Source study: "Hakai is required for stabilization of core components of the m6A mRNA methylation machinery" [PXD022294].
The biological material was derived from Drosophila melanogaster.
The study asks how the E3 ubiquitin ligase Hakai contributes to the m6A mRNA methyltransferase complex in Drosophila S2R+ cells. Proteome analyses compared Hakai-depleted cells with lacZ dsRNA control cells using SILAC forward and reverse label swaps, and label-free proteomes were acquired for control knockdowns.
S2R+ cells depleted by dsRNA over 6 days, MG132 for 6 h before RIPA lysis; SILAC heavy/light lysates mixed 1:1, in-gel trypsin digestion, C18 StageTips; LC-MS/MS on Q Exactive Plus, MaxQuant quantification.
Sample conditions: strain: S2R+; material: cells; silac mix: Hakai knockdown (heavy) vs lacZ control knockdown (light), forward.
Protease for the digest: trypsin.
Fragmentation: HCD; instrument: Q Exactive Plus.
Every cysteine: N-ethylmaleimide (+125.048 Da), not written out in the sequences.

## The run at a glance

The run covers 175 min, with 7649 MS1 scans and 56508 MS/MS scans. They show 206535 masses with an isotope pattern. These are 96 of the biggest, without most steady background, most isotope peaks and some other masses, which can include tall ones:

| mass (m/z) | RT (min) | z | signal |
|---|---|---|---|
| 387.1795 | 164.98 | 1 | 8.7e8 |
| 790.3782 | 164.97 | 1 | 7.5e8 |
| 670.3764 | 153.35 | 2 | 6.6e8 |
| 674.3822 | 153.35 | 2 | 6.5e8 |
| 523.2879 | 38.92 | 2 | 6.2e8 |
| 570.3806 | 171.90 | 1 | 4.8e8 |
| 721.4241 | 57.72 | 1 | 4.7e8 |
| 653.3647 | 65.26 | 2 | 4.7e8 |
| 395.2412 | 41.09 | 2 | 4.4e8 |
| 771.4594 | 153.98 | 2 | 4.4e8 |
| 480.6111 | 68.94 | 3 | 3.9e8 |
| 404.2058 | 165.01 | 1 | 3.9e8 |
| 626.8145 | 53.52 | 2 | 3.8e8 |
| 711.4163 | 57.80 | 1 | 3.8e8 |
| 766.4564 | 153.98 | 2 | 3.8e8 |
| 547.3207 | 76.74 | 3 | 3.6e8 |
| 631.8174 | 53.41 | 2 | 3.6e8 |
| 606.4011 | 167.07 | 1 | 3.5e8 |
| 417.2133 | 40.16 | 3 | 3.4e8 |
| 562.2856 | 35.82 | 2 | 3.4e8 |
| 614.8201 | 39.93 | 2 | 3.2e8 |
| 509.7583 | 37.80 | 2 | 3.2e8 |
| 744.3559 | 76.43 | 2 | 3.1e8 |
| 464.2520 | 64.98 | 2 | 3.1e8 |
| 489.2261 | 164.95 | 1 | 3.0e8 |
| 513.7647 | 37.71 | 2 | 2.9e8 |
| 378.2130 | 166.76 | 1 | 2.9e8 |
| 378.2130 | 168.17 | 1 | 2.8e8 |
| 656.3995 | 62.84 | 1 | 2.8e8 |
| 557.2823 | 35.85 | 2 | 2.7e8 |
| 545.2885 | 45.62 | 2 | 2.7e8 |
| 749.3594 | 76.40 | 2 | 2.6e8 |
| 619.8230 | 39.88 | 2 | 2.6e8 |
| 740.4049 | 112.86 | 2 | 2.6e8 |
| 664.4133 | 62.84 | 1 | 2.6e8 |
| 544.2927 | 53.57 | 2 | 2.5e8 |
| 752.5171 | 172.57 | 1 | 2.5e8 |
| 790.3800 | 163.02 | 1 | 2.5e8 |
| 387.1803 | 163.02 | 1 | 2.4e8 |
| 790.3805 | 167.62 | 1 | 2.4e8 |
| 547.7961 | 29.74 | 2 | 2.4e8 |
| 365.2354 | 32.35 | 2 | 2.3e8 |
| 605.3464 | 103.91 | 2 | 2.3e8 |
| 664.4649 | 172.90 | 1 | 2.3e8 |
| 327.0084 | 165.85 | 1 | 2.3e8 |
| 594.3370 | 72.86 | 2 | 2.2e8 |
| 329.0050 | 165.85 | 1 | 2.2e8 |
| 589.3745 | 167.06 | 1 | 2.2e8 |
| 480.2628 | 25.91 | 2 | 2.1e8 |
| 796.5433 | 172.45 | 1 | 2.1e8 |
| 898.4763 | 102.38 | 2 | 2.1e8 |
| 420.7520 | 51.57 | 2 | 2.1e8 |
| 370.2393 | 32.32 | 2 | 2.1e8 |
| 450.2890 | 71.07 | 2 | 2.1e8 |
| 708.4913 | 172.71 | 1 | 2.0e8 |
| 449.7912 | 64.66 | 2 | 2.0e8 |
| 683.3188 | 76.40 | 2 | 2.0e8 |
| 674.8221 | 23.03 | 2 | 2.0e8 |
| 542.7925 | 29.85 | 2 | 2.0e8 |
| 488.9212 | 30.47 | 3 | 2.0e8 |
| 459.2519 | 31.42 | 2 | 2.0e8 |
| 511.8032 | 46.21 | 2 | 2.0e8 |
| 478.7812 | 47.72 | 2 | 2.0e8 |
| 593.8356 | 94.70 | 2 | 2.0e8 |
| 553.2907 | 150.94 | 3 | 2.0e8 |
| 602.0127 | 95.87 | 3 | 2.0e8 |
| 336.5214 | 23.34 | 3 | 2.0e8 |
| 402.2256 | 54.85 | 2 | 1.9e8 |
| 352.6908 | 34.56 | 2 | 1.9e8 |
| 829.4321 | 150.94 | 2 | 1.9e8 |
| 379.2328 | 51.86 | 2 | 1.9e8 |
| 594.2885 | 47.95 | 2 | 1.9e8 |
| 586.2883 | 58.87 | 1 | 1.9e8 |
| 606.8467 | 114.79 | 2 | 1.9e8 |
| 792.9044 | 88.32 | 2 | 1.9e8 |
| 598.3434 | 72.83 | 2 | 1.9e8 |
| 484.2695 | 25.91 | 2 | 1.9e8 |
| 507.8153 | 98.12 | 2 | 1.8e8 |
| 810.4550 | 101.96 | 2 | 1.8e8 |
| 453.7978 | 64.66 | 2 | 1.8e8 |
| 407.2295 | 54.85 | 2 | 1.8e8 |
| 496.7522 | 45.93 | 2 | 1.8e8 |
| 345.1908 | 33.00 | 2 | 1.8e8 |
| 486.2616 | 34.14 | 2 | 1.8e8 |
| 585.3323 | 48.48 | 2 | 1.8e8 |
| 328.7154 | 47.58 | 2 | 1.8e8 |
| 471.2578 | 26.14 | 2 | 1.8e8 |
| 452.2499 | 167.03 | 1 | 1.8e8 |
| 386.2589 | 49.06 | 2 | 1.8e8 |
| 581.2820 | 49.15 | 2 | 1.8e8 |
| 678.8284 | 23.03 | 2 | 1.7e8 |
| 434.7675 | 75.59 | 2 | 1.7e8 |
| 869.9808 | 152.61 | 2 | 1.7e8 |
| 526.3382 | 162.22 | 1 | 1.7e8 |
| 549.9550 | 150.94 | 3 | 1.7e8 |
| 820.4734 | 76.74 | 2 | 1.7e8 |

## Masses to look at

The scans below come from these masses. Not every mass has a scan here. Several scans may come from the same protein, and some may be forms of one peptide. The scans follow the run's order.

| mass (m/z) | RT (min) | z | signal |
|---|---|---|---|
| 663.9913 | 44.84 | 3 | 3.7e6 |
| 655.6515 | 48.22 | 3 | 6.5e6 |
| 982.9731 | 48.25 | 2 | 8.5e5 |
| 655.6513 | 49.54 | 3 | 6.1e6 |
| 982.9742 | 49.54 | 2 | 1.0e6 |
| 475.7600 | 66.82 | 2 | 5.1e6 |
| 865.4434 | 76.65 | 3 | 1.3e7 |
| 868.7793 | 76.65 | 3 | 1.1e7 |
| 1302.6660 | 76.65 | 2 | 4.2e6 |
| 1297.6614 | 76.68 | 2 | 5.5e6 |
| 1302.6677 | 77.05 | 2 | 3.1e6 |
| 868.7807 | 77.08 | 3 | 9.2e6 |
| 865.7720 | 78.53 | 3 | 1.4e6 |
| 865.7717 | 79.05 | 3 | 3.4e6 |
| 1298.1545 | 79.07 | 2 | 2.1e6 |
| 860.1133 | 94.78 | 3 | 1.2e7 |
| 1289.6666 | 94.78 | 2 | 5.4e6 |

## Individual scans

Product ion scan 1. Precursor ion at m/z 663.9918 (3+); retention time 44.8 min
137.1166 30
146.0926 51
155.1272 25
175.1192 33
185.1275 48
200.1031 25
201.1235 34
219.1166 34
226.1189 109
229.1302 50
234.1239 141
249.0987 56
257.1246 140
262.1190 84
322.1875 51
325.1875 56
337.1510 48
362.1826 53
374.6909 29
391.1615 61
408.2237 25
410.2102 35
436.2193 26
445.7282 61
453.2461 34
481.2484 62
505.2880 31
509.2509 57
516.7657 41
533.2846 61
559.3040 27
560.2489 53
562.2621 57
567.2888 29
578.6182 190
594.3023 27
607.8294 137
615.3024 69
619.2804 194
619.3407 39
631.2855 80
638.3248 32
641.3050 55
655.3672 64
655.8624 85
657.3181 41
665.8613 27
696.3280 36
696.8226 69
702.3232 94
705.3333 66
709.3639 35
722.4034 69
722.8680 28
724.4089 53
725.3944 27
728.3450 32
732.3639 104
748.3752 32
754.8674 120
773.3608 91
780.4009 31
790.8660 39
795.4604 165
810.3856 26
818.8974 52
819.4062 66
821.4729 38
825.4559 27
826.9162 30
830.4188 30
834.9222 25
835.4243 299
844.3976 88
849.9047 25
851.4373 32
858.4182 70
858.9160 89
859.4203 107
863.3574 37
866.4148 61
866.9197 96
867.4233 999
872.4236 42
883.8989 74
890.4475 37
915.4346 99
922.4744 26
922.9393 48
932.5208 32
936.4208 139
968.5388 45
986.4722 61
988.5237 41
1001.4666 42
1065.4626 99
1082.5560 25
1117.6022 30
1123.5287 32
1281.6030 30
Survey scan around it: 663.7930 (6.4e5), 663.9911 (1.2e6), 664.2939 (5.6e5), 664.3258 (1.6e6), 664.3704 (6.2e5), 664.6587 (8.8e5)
ID: GAQPQVQGTHAAAAAANNM[Oxidation]R[Label:13C(6)15N(4)]
Certainty: 99%
Other contenders: none
From: Polyadenylate-binding protein (pAbp, P21187)
Identified fragments:
y1 185.1275
a3 229.1302
b3 257.1246
internal PQV 325.1875
b4-NH3 337.1510
internal QPQV 453.2461
y4 560.2489
y5-CH4SO 567.2888
y17(3+) 578.6182
y5 631.2855
y6-CH4SO 638.3248
y13(2+) 641.3050
y14-H2O(2+) 696.3280
y14-NH3(2+) 696.8226
y6 702.3232
y14(2+) 705.3333
b7 709.3639
y15-CH4SO(2+) 722.8680
b8-H2O 748.3752
y15(2+) 754.8674
y7 773.3608
y8-CH4SO 780.4009
y16-NH3(2+) 810.3856
y16(2+) 818.8974
y16(2+)+i 819.4062
y8 844.3976
y9-CH4SO 851.4373
y17-H2O(2+) 858.4182
y17-NH3(2+) 858.9160
y17-NH3(2+)+i 859.4203
y9 915.4346
y10-CH4SO 922.4744
y18-NH3(2+) 922.9393
y10 986.4722
y11 1123.5287
y13 1281.6030

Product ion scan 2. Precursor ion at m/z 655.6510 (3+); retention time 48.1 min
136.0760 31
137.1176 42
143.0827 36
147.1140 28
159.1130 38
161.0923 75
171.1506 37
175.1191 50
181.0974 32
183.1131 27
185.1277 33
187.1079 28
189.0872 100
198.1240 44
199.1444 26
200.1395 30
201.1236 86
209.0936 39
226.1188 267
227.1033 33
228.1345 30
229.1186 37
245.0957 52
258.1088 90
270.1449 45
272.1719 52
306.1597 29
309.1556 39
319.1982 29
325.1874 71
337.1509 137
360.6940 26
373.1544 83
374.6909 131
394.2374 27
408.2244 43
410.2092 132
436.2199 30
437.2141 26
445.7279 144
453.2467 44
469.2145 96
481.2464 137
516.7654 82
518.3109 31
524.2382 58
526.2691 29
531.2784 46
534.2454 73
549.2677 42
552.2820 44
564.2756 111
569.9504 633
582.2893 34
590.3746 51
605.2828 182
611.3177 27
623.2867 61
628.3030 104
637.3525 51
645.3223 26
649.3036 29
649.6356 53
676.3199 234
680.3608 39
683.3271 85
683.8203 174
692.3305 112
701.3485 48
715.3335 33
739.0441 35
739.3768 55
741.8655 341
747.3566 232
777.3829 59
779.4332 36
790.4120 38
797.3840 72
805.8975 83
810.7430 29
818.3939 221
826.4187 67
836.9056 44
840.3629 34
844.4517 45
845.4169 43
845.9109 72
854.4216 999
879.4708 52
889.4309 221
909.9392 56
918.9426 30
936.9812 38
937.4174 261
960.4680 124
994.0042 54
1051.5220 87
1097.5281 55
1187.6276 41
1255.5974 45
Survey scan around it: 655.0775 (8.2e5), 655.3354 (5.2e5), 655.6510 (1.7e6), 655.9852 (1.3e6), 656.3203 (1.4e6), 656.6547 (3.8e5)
ID: GAQ[Deamidated]PQVQGTHAAAAAANNMR
Certainty: 98%
Other contenders: none
From: Polyadenylate-binding protein (pAbp, P21187)
Identified fragments:
internal AA 143.0827
y1 175.1191
internal PQ-CO 198.1240
internal QV-CO 200.1395
internal PQ 226.1188
internal Q[Deamidated]P 227.1033
internal QV 228.1345
b3 258.1088
y2 306.1597
internal PQV 325.1874
b4-H2O 337.1509
internal PQVQ 453.2467
y4 534.2454
y11(2+) 549.2677
b6-H2O 564.2756
y17(3+) 569.9504
b6 582.2893
y5 605.2828
internal PQVQGT 611.3177
y13(2+) 628.3030
b14(2+) 645.3223
y6 676.3199
y14-H2O(2+) 683.3271
y14-NH3(2+) 683.8203
y14(2+) 692.3305
y15(2+) 741.8655
y7 747.3566
y16-NH3(2+) 797.3840
y16(2+) 805.8975
y8 818.3939
y17-H2O(2+) 845.4169
y17-NH3(2+) 845.9109
y17(2+) 854.4216
y9 889.4309
y18-H2O(2+) 909.9392
y18(2+) 918.9426
y10 960.4680
y11 1097.5281
y13 1255.5974

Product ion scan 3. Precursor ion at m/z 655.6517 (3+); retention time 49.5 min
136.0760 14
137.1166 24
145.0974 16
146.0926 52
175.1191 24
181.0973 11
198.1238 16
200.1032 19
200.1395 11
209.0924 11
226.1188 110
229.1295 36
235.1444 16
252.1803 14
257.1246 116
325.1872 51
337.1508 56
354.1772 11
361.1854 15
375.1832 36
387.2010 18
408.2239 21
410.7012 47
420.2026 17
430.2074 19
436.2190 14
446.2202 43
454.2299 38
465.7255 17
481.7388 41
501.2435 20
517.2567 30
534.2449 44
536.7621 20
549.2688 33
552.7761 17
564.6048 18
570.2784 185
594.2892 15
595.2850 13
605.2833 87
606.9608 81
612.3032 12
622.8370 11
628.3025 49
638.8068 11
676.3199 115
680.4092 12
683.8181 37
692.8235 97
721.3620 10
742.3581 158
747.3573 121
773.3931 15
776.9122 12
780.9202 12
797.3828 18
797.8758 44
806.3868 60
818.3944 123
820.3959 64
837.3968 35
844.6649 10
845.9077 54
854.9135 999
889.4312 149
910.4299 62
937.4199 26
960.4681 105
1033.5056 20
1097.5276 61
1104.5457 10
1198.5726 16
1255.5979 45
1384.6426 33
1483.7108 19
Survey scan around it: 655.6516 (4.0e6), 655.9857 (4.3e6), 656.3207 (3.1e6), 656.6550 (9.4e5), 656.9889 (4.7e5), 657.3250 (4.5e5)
The same precursor as scan 2. A modification may sit on another residue here, which would move the fragments between the two sites. Shared peaks include that scan's y7, y8, y9, y10, y11, y11(2+), y13 and y13(2+).
ID: GAQPQVQ[Deamidated]GTHAAAAAANNMR
Certainty: 99%
Other contenders: none
From: Polyadenylate-binding protein (pAbp, P21187)
Identified fragments:
y1 175.1191
internal QP-CO 198.1238
internal AQ 200.1032
internal QP 226.1188
a3 229.1295
b3 257.1246
internal PQV 325.1872
b4-NH3 337.1508
b4 354.1772
y3 420.2026
internal PQVQ[Deamidated] 454.2299
y4 534.2449
y11(2+) 549.2688
y17(3+) 570.2784
y5 605.2833
internal PQVQ[Deamidated]GT 612.3032
y13(2+) 628.3025
y6 676.3199
y14-H2O(2+) 683.8181
y14(2+) 692.8235
y15(2+) 742.3581
y7 747.3573
y16-H2O(2+) 797.3828
y16-NH3(2+) 797.8758
y16(2+) 806.3868
y8 818.3944
y17-H2O(2+) 845.9077
y17(2+) 854.9135
y9 889.4312
y18-NH3(2+) 910.4299
y10 960.4681
y11 1097.5276
y12 1198.5726
y13 1255.5979
y14 1384.6426
y15 1483.7108

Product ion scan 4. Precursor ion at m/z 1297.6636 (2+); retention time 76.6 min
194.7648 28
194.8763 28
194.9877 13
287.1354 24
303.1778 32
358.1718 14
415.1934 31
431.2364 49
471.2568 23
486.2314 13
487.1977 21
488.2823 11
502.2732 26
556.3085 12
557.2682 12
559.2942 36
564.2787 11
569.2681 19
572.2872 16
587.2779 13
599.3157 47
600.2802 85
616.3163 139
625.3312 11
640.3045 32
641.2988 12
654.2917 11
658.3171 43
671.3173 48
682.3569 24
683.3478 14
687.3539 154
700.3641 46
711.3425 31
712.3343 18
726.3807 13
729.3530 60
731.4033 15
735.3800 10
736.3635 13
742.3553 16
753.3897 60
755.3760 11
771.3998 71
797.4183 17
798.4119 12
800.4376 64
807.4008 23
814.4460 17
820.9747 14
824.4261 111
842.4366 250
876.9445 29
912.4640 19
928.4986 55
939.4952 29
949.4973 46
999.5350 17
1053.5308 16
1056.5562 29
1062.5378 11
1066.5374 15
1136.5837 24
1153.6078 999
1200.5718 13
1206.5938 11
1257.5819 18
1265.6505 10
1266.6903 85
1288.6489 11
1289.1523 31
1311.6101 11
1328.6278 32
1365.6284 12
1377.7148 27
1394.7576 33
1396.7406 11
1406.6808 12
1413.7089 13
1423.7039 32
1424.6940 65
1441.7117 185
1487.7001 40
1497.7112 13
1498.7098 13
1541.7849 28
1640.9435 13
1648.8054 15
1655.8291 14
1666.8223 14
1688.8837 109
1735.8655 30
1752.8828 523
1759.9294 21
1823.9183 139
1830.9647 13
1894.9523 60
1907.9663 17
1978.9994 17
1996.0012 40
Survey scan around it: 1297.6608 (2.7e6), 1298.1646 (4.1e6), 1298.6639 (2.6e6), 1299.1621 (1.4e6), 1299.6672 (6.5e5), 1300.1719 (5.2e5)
ID: AITGQQTAAPNM[Oxidation]QIPGAQIAGGAQQR
Certainty: 99%
Other contenders: none
From: Polyadenylate-binding protein (pAbp, P21187)
Identified fragments:
internal TGQ 287.1354
y2 303.1778
internal QQT 358.1718
internal TGQQ 415.1934
y3 431.2364
b5 471.2568
internal PNM[Oxidation]Q 487.1977
y4 502.2732
y5 559.2942
b6 599.3157
internal PNM[Oxidation]QI 600.2802
y6 616.3163
y13-NH3(2+) 625.3312
b7-H2O 682.3569
y7 687.3539
b7 700.3641
b8-H2O 753.3897
b8 771.3998
y8 800.4376
a9 814.4460
b9-H2O 824.4261
b9 842.4366
y17(2+) 876.9445
y18(2+) 912.4640
y9 928.4986
b10 939.4952
y10 999.5350
b11 1053.5308
y11 1056.5562
y21(2+) 1062.5378
y12-NH3 1136.5837
y12 1153.6078
b12 1200.5718
y13 1266.6903
precursor-H2O(2+) 1288.6489
precursor-NH3(2+) 1289.1523
b13-NH3 1311.6101
b13 1328.6278
y14-NH3 1377.7148
y14 1394.7576
a14 1413.7089
b14-H2O 1423.7039
b14-NH3 1424.6940
b14 1441.7117
y15 1541.7849
b17-H2O 1648.8054
y16 1655.8291
b17 1666.8223
y17-CH4SO 1688.8837
y17-NH3 1735.8655
y17 1752.8828
y18-CH4SO 1759.9294
y18 1823.9183
y19-CH4SO 1830.9647
y19 1894.9523
b19 1907.9663
b20 1978.9994
y20 1996.0012

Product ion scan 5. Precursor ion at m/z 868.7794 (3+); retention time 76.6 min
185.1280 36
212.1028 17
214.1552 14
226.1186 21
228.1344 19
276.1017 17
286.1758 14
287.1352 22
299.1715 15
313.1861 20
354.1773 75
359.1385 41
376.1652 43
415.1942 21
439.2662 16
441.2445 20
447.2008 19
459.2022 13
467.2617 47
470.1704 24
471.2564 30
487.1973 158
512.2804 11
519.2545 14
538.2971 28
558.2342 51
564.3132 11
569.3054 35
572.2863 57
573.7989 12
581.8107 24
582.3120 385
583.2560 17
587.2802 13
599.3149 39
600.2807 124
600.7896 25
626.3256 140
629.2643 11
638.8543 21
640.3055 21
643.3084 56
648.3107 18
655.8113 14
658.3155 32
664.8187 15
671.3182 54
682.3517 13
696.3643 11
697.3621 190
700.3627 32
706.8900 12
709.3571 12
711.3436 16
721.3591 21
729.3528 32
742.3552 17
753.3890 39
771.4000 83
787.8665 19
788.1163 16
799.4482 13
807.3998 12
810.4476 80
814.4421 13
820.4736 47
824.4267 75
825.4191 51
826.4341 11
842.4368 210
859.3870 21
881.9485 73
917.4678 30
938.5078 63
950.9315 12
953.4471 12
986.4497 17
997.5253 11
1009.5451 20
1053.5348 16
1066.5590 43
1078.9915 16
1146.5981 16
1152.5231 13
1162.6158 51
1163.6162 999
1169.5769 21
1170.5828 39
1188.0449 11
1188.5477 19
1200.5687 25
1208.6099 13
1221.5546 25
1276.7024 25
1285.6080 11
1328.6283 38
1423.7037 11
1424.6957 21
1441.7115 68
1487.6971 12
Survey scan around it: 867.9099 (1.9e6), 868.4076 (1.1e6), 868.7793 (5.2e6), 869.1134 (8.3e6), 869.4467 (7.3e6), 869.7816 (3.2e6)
Relative to scan 4, this peptide measures about 10.00 Da heavier. The peaks in common include that scan's b6, b7, b8, b9, b11, b12, b13 and b14. Moved by the same mass: that scan's y2 to 313.1861, y3 to 441.2445, y4 to 512.2804, y5 to 569.3054, y6 to 626.3256.
ID: AITGQQTAAPNM[Oxidation]QIPGAQIAGGAQQR[Label:13C(6)15N(4)]
Certainty: 99%
Other contenders: none
From: Polyadenylate-binding protein (pAbp, P21187)
Identified fragments:
b2 185.1280
internal PN 212.1028
internal PGA 226.1186
internal M[Oxidation]Q 276.1017
b3 286.1758
internal TGQ 287.1352
internal IAGG 299.1715
y2 313.1861
internal AAPN 354.1773
internal PNM[Oxidation] 359.1385
internal TGQQ 415.1942
y3 441.2445
internal PGAQI 467.2617
b5 471.2564
internal PNM[Oxidation]Q 487.1973
y4 512.2804
internal PGAQIA 538.2971
y5 569.3054
y12-NH3(2+) 573.7989
y12(2+) 582.3120
b6 599.3149
internal PNM[Oxidation]QI 600.2807
y6 626.3256
y13(2+) 638.8543
b7-H2O 682.3517
y7 697.3621
b7 700.3627
b8-H2O 753.3890
b8 771.4000
y24(3+) 807.3998
y8 810.4476
a9 814.4421
b9-H2O 824.4267
b9 842.4368
y17(2+) 881.9485
y18(2+) 917.4678
y9 938.5078
y10 1009.5451
b11 1053.5348
y11 1066.5590
y12-NH3 1146.5981
y12 1163.6162
b12 1200.5687
y13 1276.7024
b13 1328.6283
b14-H2O 1423.7037
b14-NH3 1424.6957
b14 1441.7115

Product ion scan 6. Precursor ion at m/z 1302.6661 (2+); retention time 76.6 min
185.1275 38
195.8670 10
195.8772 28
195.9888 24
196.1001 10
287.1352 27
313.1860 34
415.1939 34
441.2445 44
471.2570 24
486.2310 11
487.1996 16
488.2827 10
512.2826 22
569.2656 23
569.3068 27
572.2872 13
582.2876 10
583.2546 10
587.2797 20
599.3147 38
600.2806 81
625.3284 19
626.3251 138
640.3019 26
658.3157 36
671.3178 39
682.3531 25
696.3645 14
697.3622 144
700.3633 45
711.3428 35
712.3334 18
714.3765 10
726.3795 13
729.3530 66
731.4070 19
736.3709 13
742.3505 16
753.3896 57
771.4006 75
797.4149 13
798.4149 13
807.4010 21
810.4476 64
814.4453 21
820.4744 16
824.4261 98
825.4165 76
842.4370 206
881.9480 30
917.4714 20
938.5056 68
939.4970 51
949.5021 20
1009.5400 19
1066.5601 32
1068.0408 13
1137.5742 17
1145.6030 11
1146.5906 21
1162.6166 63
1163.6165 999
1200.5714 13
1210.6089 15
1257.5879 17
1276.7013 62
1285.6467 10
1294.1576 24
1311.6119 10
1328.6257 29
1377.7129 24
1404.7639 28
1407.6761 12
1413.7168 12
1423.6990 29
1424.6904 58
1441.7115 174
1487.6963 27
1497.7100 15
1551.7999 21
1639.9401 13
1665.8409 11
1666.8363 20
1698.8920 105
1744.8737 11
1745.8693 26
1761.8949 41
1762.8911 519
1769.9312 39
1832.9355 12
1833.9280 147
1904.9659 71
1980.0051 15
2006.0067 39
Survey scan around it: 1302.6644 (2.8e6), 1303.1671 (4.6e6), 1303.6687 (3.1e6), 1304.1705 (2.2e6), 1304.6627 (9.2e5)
The same neutral mass as scan 5, at another charge and at about the same time. Shared peaks include that scan's y8, y9, y10, y11, y12, y13, y17(2+) and y18(2+).
ID: AITGQQTAAPNM[Oxidation]QIPGAQIAGGAQQR[Label:13C(6)15N(4)]
Certainty: 99%
Other contenders: none
From: Polyadenylate-binding protein (pAbp, P21187)
Identified fragments:
b2 185.1275
internal TGQ 287.1352
y2 313.1860
internal TGQQ 415.1939
y3 441.2445
b5 471.2570
internal PNM[Oxidation]Q 487.1996
y4 512.2826
y5 569.3068
b6-NH3 582.2876
b6 599.3147
internal PNM[Oxidation]QI 600.2806
y6 626.3251
b7-H2O 682.3531
y7 697.3622
b7 700.3633
b8-H2O 753.3896
b8 771.4006
y8 810.4476
a9 814.4453
b9-H2O 824.4261
b9-NH3 825.4165
b9 842.4370
y17(2+) 881.9480
y18(2+) 917.4714
y9 938.5056
b10 939.4970
y10 1009.5400
y11 1066.5601
y12-NH3 1146.5906
y12 1163.6165
b12 1200.5714
y24(2+) 1210.6089
y13 1276.7013
precursor-NH3(2+) 1294.1576
b13-NH3 1311.6119
b13 1328.6257
b14-CH4SO 1377.7129
y14 1404.7639
a14 1413.7168
b14-H2O 1423.6990
b14-NH3 1424.6904
b14 1441.7115
y15 1551.7999
y16 1665.8409
b17 1666.8363
y17-CH4SO 1698.8920
y17-NH3 1745.8693
y17 1762.8911
y18-CH4SO 1769.9312
y18 1833.9280
y19 1904.9659
y20 2006.0067

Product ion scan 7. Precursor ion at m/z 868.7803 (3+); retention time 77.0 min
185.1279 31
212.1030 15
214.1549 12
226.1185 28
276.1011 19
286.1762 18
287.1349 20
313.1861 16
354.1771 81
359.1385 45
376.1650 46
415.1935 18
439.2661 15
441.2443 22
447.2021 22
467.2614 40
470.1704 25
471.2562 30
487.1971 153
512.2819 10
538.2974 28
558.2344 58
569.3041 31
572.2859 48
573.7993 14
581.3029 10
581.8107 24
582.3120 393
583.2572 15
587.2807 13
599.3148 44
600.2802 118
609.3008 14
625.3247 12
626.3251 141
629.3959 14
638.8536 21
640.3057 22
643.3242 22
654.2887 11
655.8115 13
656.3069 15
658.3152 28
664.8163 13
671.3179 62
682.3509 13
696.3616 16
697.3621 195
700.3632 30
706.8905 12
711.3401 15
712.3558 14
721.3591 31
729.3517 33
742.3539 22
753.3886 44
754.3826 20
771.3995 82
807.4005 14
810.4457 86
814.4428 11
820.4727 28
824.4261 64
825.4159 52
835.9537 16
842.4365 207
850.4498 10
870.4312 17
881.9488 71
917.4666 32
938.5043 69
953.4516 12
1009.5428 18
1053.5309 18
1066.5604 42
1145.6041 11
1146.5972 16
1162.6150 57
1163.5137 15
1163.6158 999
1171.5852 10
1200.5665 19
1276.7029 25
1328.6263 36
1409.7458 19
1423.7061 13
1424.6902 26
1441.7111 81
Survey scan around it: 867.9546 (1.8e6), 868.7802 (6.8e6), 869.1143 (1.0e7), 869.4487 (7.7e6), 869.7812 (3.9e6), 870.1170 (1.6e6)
Same neutral mass as scan 6, at another charge and at about the same time. Recurring here: scan 6's y8, y9, y10, y11, y12, y13, y17(2+) and y18(2+).
ID: AITGQQTAAPNM[Oxidation]QIPGAQIAGGAQQR[Label:13C(6)15N(4)]
Certainty: 99%
Other contenders: none
From: Polyadenylate-binding protein (pAbp, P21187)
Identified fragments:
b2 185.1279
internal PN 212.1030
internal PGA 226.1185
internal M[Oxidation]Q 276.1011
b3 286.1762
internal TGQ 287.1349
y2 313.1861
internal AAPN 354.1771
internal PNM[Oxidation] 359.1385
internal TGQQ 415.1935
y3 441.2443
internal PGAQI 467.2614
b5 471.2562
internal PNM[Oxidation]Q 487.1971
y4 512.2819
internal PGAQIA 538.2974
y5 569.3041
y12-NH3(2+) 573.7993
b6-H2O 581.3029
y12(2+) 582.3120
b6 599.3148
internal PNM[Oxidation]QI 600.2802
y6-NH3 609.3008
y6 626.3251
y13(2+) 638.8536
b7-H2O 682.3509
y7 697.3621
b7 700.3632
b8-H2O 753.3886
b8 771.3995
y24(3+) 807.4005
y8 810.4457
a9 814.4428
b9-H2O 824.4261
b9-NH3 825.4159
b9 842.4365
y17(2+) 881.9488
y18(2+) 917.4666
y9 938.5043
y10 1009.5428
b11 1053.5309
y11 1066.5604
y12-NH3 1146.5972
y12 1163.6158
b12 1200.5665
y13 1276.7029
b13 1328.6263
b14-H2O 1423.7061
b14-NH3 1424.6902
b14 1441.7111

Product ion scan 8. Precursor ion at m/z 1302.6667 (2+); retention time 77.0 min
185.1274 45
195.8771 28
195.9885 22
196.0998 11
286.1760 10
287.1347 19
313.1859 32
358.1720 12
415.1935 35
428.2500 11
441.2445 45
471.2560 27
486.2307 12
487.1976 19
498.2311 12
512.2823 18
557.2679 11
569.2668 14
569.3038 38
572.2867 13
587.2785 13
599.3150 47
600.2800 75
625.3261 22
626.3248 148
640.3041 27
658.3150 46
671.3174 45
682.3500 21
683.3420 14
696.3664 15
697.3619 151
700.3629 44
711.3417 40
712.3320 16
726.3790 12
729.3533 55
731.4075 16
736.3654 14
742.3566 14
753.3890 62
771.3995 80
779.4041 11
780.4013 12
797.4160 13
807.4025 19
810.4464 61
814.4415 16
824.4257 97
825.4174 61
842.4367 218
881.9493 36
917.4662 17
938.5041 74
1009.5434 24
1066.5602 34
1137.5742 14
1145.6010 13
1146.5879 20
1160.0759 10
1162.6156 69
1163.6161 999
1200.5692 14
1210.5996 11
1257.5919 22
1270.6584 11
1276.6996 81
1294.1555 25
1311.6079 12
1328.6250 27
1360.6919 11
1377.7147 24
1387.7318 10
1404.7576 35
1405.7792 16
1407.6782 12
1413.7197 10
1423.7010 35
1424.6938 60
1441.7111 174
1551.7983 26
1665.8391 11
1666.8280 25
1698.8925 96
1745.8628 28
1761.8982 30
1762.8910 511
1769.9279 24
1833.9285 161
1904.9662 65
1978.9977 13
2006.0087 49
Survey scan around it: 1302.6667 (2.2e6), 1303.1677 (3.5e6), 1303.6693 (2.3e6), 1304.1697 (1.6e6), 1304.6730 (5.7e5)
Same neutral mass as scan 7, at another charge and at about the same time. Shared peaks include that scan's y8, y9, y10, y11, y12, y13, y17(2+) and y18(2+).
ID: AITGQQTAAPNM[Oxidation]QIPGAQIAGGAQQR[Label:13C(6)15N(4)]
Certainty: 99%
Other contenders: none
From: Polyadenylate-binding protein (pAbp, P21187)
Identified fragments:
b2 185.1274
b3 286.1760
internal TGQ 287.1347
y2 313.1859
internal QQT 358.1720
internal TGQQ 415.1935
y3 441.2445
b5 471.2560
internal PNM[Oxidation]Q 487.1976
y4 512.2823
y5 569.3038
b6 599.3150
internal PNM[Oxidation]QI 600.2800
y6 626.3248
b7-H2O 682.3500
b7-NH3 683.3420
y7 697.3619
b7 700.3629
b8-H2O 753.3890
b8 771.3995
y8 810.4464
a9 814.4415
b9-H2O 824.4257
b9-NH3 825.4174
b9 842.4367
y17(2+) 881.9493
y18(2+) 917.4662
y9 938.5041
y10 1009.5434
y11 1066.5602
y12-NH3 1146.5879
y23(2+) 1160.0759
y12 1163.6161
b12 1200.5692
y24(2+) 1210.5996
precursor-CH4SO(2+) 1270.6584
y13 1276.6996
precursor-NH3(2+) 1294.1555
b13-NH3 1311.6079
b13 1328.6250
b14-CH4SO 1377.7147
y14-NH3 1387.7318
y14 1404.7576
a14 1413.7197
b14-H2O 1423.7010
b14-NH3 1424.6938
b14 1441.7111
y15 1551.7983
y16 1665.8391
b17 1666.8280
y17-CH4SO 1698.8925
y17-NH3 1745.8628
y17 1762.8910
y18-CH4SO 1769.9279
y18 1833.9285
y19 1904.9662
b20 1978.9977
y20 2006.0087

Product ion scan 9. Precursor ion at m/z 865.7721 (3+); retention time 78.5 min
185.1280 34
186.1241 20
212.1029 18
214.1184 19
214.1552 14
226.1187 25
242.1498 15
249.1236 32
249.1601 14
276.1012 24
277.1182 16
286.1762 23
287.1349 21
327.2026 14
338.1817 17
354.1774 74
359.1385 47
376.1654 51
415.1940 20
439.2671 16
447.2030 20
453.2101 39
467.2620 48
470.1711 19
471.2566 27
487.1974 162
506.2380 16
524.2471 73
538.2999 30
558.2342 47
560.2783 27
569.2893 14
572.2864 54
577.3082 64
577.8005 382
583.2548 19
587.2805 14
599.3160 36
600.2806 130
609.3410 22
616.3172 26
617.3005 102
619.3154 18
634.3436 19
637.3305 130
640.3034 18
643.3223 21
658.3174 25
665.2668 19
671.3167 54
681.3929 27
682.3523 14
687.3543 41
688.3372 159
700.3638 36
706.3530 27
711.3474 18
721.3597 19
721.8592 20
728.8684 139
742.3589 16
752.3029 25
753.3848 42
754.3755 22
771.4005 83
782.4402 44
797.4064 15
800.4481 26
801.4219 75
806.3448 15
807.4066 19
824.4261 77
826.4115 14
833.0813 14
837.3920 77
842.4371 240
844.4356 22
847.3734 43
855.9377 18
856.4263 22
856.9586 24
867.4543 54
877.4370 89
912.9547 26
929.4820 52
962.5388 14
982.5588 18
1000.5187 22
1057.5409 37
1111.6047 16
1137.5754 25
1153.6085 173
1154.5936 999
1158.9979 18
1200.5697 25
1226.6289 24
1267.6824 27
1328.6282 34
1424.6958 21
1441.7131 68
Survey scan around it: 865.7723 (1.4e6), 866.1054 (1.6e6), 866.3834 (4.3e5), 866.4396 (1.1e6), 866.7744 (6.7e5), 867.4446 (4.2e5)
Against scan 4, this peptide measures about 0.98 Da heavier. Recurring here: that scan's b5, b6, b7, b8, b9, b12, b13 and b14. Shifted by that mass: that scan's y5 to 560.2783, y6 to 617.3005, y7 to 688.3372, y8 to 801.4219, y9 to 929.4820.
ID: AITGQQTAAPNM[Oxidation]QIPGAQIAGGAQQ[Deamidated]R
Certainty: 85%
Other contenders: AITGQQTAAPNM[Oxidation]QIPGAQIAGGAQ[Deamidated]QR (confidence 15%)
Same sequence; the site is what is uncertain.
From: Polyadenylate-binding protein (pAbp, P21187)
Identified fragments (best match):
b2 185.1280
internal PN 212.1029
internal QI-CO 214.1552
internal PGA 226.1187
internal QI 242.1498
internal M[Oxidation]Q 276.1012
b3 286.1762
y2-NH3 287.1349
internal AAPN 354.1774
internal PNM[Oxidation] 359.1385
y3-NH3 415.1940
internal PGAQI 467.2620
b5 471.2566
internal PNM[Oxidation]Q 487.1974
internal PGAQIA 538.2999
y5 560.2783
y12-NH3(2+) 569.2893
y12(2+) 577.8005
b6 599.3160
y6-NH3 600.2806
y6 617.3005
y13(2+) 634.3436
y7-NH3 671.3167
b7-H2O 682.3523
y7 688.3372
b7 700.3638
b8-H2O 753.3848
b8-NH3 754.3755
b8 771.4005
y8 801.4219
b9-H2O 824.4261
b9 842.4371
precursor-CH4SO(3+) 844.4356
y17(2+) 877.4370
y18(2+) 912.9547
y9 929.4820
y10 1000.5187
y11 1057.5409
y12-NH3 1137.5754
y12 1154.5936
b12 1200.5697
y13 1267.6824
b13 1328.6282
b14-NH3 1424.6958
b14 1441.7131

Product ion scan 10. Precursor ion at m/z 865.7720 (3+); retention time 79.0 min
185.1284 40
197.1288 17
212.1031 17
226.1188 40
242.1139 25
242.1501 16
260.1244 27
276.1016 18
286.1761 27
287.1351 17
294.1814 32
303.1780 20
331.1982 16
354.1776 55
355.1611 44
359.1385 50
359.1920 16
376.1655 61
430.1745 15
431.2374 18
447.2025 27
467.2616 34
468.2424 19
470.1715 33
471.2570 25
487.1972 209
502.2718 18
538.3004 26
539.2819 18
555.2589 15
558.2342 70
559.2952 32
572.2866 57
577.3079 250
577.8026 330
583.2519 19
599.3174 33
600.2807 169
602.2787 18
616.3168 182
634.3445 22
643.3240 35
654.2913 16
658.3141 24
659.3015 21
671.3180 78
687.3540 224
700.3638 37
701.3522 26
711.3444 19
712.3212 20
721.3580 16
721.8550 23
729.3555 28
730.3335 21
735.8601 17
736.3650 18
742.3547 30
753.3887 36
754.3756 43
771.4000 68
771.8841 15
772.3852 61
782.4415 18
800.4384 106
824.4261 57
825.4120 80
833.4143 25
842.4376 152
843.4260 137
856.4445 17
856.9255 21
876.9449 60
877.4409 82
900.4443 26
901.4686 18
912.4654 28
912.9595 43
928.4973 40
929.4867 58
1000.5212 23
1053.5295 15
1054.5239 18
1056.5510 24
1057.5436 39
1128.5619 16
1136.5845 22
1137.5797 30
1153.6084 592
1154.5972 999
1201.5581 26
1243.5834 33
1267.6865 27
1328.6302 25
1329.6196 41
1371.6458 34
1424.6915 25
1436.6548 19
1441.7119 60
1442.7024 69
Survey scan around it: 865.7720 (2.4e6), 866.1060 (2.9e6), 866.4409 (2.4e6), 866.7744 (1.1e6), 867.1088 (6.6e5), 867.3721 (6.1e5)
Same precursor as scan 9 and at about the same time. A modification may sit on another residue here, which would move the fragments between the two sites. The peaks in common include that scan's y10, y11, y12, y12(2+), y13, y13(2+), y17(2+) and y18(2+).
ID: AITGQQTAAPNM[Oxidation]QIPGAQ[Deamidated]IAGGAQQR
Certainty: 98%
Other contenders: none
From: Polyadenylate-binding protein (pAbp, P21187)
Identified fragments:
b2 185.1284
internal PN 212.1031
internal PGA 226.1188
internal QI 242.1501
internal M[Oxidation]Q 276.1016
b3 286.1761
internal TGQ 287.1351
y2 303.1780
internal AAPN 354.1776
internal PGAQ[Deamidated] 355.1611
internal PNM[Oxidation] 359.1385
internal APNM[Oxidation] 430.1745
y3 431.2374
internal PGAQ[Deamidated]I 468.2424
b5 471.2570
internal PNM[Oxidation]Q 487.1972
y4 502.2718
internal PGAQ[Deamidated]IA 539.2819
y5 559.2952
y12(2+) 577.8026
b6 599.3174
internal PNM[Oxidation]QI 600.2807
y6 616.3168
y13(2+) 634.3445
y7 687.3540
b7 700.3638
b8-H2O 753.3887
b8-NH3 754.3756
b8 771.4000
y15(2+) 771.8841
y8 800.4384
b9-H2O 824.4261
b9-NH3 825.4120
b9 842.4376
y17(2+) 877.4409
y9-NH3 912.4654
y18(2+) 912.9595
y9 929.4867
y10 1000.5212
b11 1053.5295
y21-NH3(2+) 1054.5239
y11 1057.5436
y12-NH3 1137.5797
y12 1154.5972
y13 1267.6865
b13 1328.6302
b14-NH3 1424.6915
b14 1441.7119

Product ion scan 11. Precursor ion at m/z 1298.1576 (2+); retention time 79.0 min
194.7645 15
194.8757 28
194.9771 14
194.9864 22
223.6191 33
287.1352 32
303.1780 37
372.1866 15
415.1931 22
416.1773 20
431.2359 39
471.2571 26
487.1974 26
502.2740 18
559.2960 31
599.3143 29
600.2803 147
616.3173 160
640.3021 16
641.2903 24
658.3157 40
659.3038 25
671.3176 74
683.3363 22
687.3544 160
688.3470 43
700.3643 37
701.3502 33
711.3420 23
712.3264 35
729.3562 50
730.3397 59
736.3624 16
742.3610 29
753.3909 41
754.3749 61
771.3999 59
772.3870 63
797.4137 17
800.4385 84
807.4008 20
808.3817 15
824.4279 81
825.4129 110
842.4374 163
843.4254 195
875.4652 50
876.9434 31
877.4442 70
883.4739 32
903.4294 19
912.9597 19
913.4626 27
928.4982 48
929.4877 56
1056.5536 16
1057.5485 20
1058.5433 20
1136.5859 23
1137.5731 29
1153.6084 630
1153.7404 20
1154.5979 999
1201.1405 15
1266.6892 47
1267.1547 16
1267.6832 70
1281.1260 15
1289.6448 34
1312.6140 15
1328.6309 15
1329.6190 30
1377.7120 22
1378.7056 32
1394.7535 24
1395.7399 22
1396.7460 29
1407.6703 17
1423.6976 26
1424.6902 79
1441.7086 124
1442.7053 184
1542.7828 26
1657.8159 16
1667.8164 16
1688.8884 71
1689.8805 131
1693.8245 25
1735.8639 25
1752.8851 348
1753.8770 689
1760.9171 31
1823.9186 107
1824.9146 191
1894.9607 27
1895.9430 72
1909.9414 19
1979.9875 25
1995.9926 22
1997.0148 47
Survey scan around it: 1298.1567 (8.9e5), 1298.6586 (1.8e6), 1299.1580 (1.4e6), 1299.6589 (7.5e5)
The same neutral mass as scan 9, at another charge and at about the same time. A modification may sit on another residue here, which would move the fragments between the two sites. Shared peaks include that scan's b13, b14, y9, y11, y12, y13, y17(2+) and y18(2+).
ID: AITGQQTAAPNM[Oxidation]QIPGAQ[Deamidated]IAGGAQQR
Certainty: 70%
Other contenders: none
From: Polyadenylate-binding protein (pAbp, P21187), if the peptide is right
Identified fragments:
internal TGQ 287.1352
y2 303.1780
internal QTAA 372.1866
internal TGQQ 415.1931
y3 431.2359
b5 471.2571
internal PNM[Oxidation]Q 487.1974
y4 502.2740
y5 559.2960
b6 599.3143
internal PNM[Oxidation]QI 600.2803
y6 616.3173
b7-NH3 683.3363
y7 687.3544
b7 700.3643
b8-H2O 753.3909
b8-NH3 754.3749
b8 771.3999
y8 800.4385
b9-H2O 824.4279
b9-NH3 825.4129
b9 842.4374
y17(2+) 877.4442
y18(2+) 912.9597
y18(2+)+i 913.4626
y9 929.4877
y11 1057.5485
y11+i 1058.5433
y12-NH3 1137.5731
y12 1154.5979
y13 1267.6832
precursor-NH3(2+) 1289.6448
b13 1328.6309
b14-CH4SO 1377.7120
y14-NH3 1378.7056
y14 1395.7399
y14+i 1396.7460
b14-H2O 1423.6976
b14-NH3 1424.6902
b14 1441.7086
b14+i 1442.7053
y15 1542.7828
y17-CH4SO 1689.8805
y17 1753.8770
y18-CH4SO 1760.9171
y18 1824.9146
y19 1895.9430
b20 1979.9875
y20 1997.0148

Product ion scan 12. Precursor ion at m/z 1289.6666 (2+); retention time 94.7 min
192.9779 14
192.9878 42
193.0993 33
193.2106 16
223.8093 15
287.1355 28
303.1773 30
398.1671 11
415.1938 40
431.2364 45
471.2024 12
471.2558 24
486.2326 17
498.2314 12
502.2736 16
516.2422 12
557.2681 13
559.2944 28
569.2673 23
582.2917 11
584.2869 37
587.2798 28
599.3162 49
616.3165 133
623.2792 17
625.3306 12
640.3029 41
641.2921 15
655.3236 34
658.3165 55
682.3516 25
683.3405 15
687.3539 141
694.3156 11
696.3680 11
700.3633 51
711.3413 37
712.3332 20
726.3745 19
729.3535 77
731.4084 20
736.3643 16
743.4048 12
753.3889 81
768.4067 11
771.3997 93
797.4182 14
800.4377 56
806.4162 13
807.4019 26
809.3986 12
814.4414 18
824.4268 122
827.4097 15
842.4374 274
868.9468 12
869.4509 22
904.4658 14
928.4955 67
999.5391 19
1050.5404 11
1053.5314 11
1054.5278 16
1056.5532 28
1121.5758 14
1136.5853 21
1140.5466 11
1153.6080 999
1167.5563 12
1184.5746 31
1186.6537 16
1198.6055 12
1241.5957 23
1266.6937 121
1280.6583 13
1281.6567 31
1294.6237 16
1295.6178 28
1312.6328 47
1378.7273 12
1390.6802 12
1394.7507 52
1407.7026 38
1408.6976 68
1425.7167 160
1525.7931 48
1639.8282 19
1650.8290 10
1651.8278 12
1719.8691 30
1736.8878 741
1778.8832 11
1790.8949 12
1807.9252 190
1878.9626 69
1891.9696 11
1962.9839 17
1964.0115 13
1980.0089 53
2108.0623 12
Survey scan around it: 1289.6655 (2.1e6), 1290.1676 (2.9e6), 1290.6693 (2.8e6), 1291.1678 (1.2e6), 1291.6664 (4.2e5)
Relative to scan 4, the neutral mass is about 15.99 Da lighter. Recurring here: scan 4's y7, y8, y9, y10, y11, y12, y13 and y14. Moved by the same mass: that scan's b12 to 1184.5746, b13 to 1312.6328, b14 to 1425.7167, b17 to 1650.8290, b19 to 1891.9696.
ID: AITGQQTAAPNMQIPGAQIAGGAQQR
Certainty: 99%
Other contenders: none
From: Polyadenylate-binding protein (pAbp, P21187)
Identified fragments:
internal TGQ 287.1355
y2 303.1773
internal TGQQ 415.1938
y3 431.2364
internal PNMQ 471.2024
b5 471.2558
y4 502.2736
y5 559.2944
b6-NH3 582.2917
internal PNMQI 584.2869
b6 599.3162
y6 616.3165
y13-NH3(2+) 625.3306
b7-H2O 682.3516
b7-NH3 683.3405
y7 687.3539
b7 700.3633
a8 743.4048
b8-H2O 753.3889
b8 771.3997
y8 800.4377
a9 814.4414
b9-H2O 824.4268
b9 842.4374
y17(2+) 868.9468
y17(2+)+i 869.4509
y18(2+) 904.4658
y9 928.4955
y10 999.5391
b11 1053.5314
y21(2+) 1054.5278
y11 1056.5532
y12-NH3 1136.5853
y12 1153.6080
b12-NH3 1167.5563
b12 1184.5746
y13 1266.6937
precursor-H2O(2+) 1280.6583
b13-H2O 1294.6237
b13 1312.6328
y14 1394.7507
b14-H2O 1407.7026
b14-NH3 1408.6976
b14 1425.7167
y15 1525.7931
y16 1639.8282
b17 1650.8290
b17+i 1651.8278
y17-NH3 1719.8691
y17 1736.8878
b18 1778.8832
y18-NH3 1790.8949
y18 1807.9252
y19 1878.9626
b19 1891.9696
y20 1980.0089
y21 2108.0623

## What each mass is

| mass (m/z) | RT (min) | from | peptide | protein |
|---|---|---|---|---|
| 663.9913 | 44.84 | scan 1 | GAQPQVQGTHAAAAAANNM[Oxidation]R[Label:13C(6)15N(4)] | pAbp |
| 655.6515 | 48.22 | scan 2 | GAQ[Deamidated]PQVQGTHAAAAAANNMR | pAbp |
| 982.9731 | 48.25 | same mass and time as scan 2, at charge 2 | GAQ[Deamidated]PQVQGTHAAAAAANNMR | pAbp |
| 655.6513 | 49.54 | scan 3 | GAQPQVQ[Deamidated]GTHAAAAAANNMR | pAbp |
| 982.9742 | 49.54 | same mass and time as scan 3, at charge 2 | GAQPQVQ[Deamidated]GTHAAAAAANNMR | pAbp |
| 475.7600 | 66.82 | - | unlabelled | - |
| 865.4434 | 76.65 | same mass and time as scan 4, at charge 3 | AITGQQTAAPNM[Oxidation]QIPGAQIAGGAQQR | pAbp |
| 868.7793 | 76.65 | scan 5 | AITGQQTAAPNM[Oxidation]QIPGAQIAGGAQQR[Label:13C(6)15N(4)] | pAbp |
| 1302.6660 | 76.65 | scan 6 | AITGQQTAAPNM[Oxidation]QIPGAQIAGGAQQR[Label:13C(6)15N(4)] | pAbp |
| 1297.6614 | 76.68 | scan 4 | AITGQQTAAPNM[Oxidation]QIPGAQIAGGAQQR | pAbp |
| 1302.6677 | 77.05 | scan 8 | AITGQQTAAPNM[Oxidation]QIPGAQIAGGAQQR[Label:13C(6)15N(4)] | pAbp |
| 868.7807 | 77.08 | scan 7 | AITGQQTAAPNM[Oxidation]QIPGAQIAGGAQQR[Label:13C(6)15N(4)] | pAbp |
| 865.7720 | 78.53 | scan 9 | AITGQQTAAPNM[Oxidation]QIPGAQIAGGAQQ[Deamidated]R (site uncertain) | pAbp |
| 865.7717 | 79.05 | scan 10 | AITGQQTAAPNM[Oxidation]QIPGAQ[Deamidated]IAGGAQQR | pAbp |
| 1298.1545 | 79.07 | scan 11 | AITGQQTAAPNM[Oxidation]QIPGAQ[Deamidated]IAGGAQQR (uncertain) | pAbp, if the peptide is right |
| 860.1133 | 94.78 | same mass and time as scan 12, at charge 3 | AITGQQTAAPNMQIPGAQIAGGAQQR | pAbp |
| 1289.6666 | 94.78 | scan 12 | AITGQQTAAPNMQIPGAQIAGGAQQR | pAbp |

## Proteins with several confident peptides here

- Scans 1, 2, 3, 4, 5, 6, 7, 8, 9, 10 and 12: 2 peptides of Polyadenylate-binding protein (pAbp, P21187). These scans cover residues 469-488 and 494-519 of its 634 residues. Scan 11 may belong here too.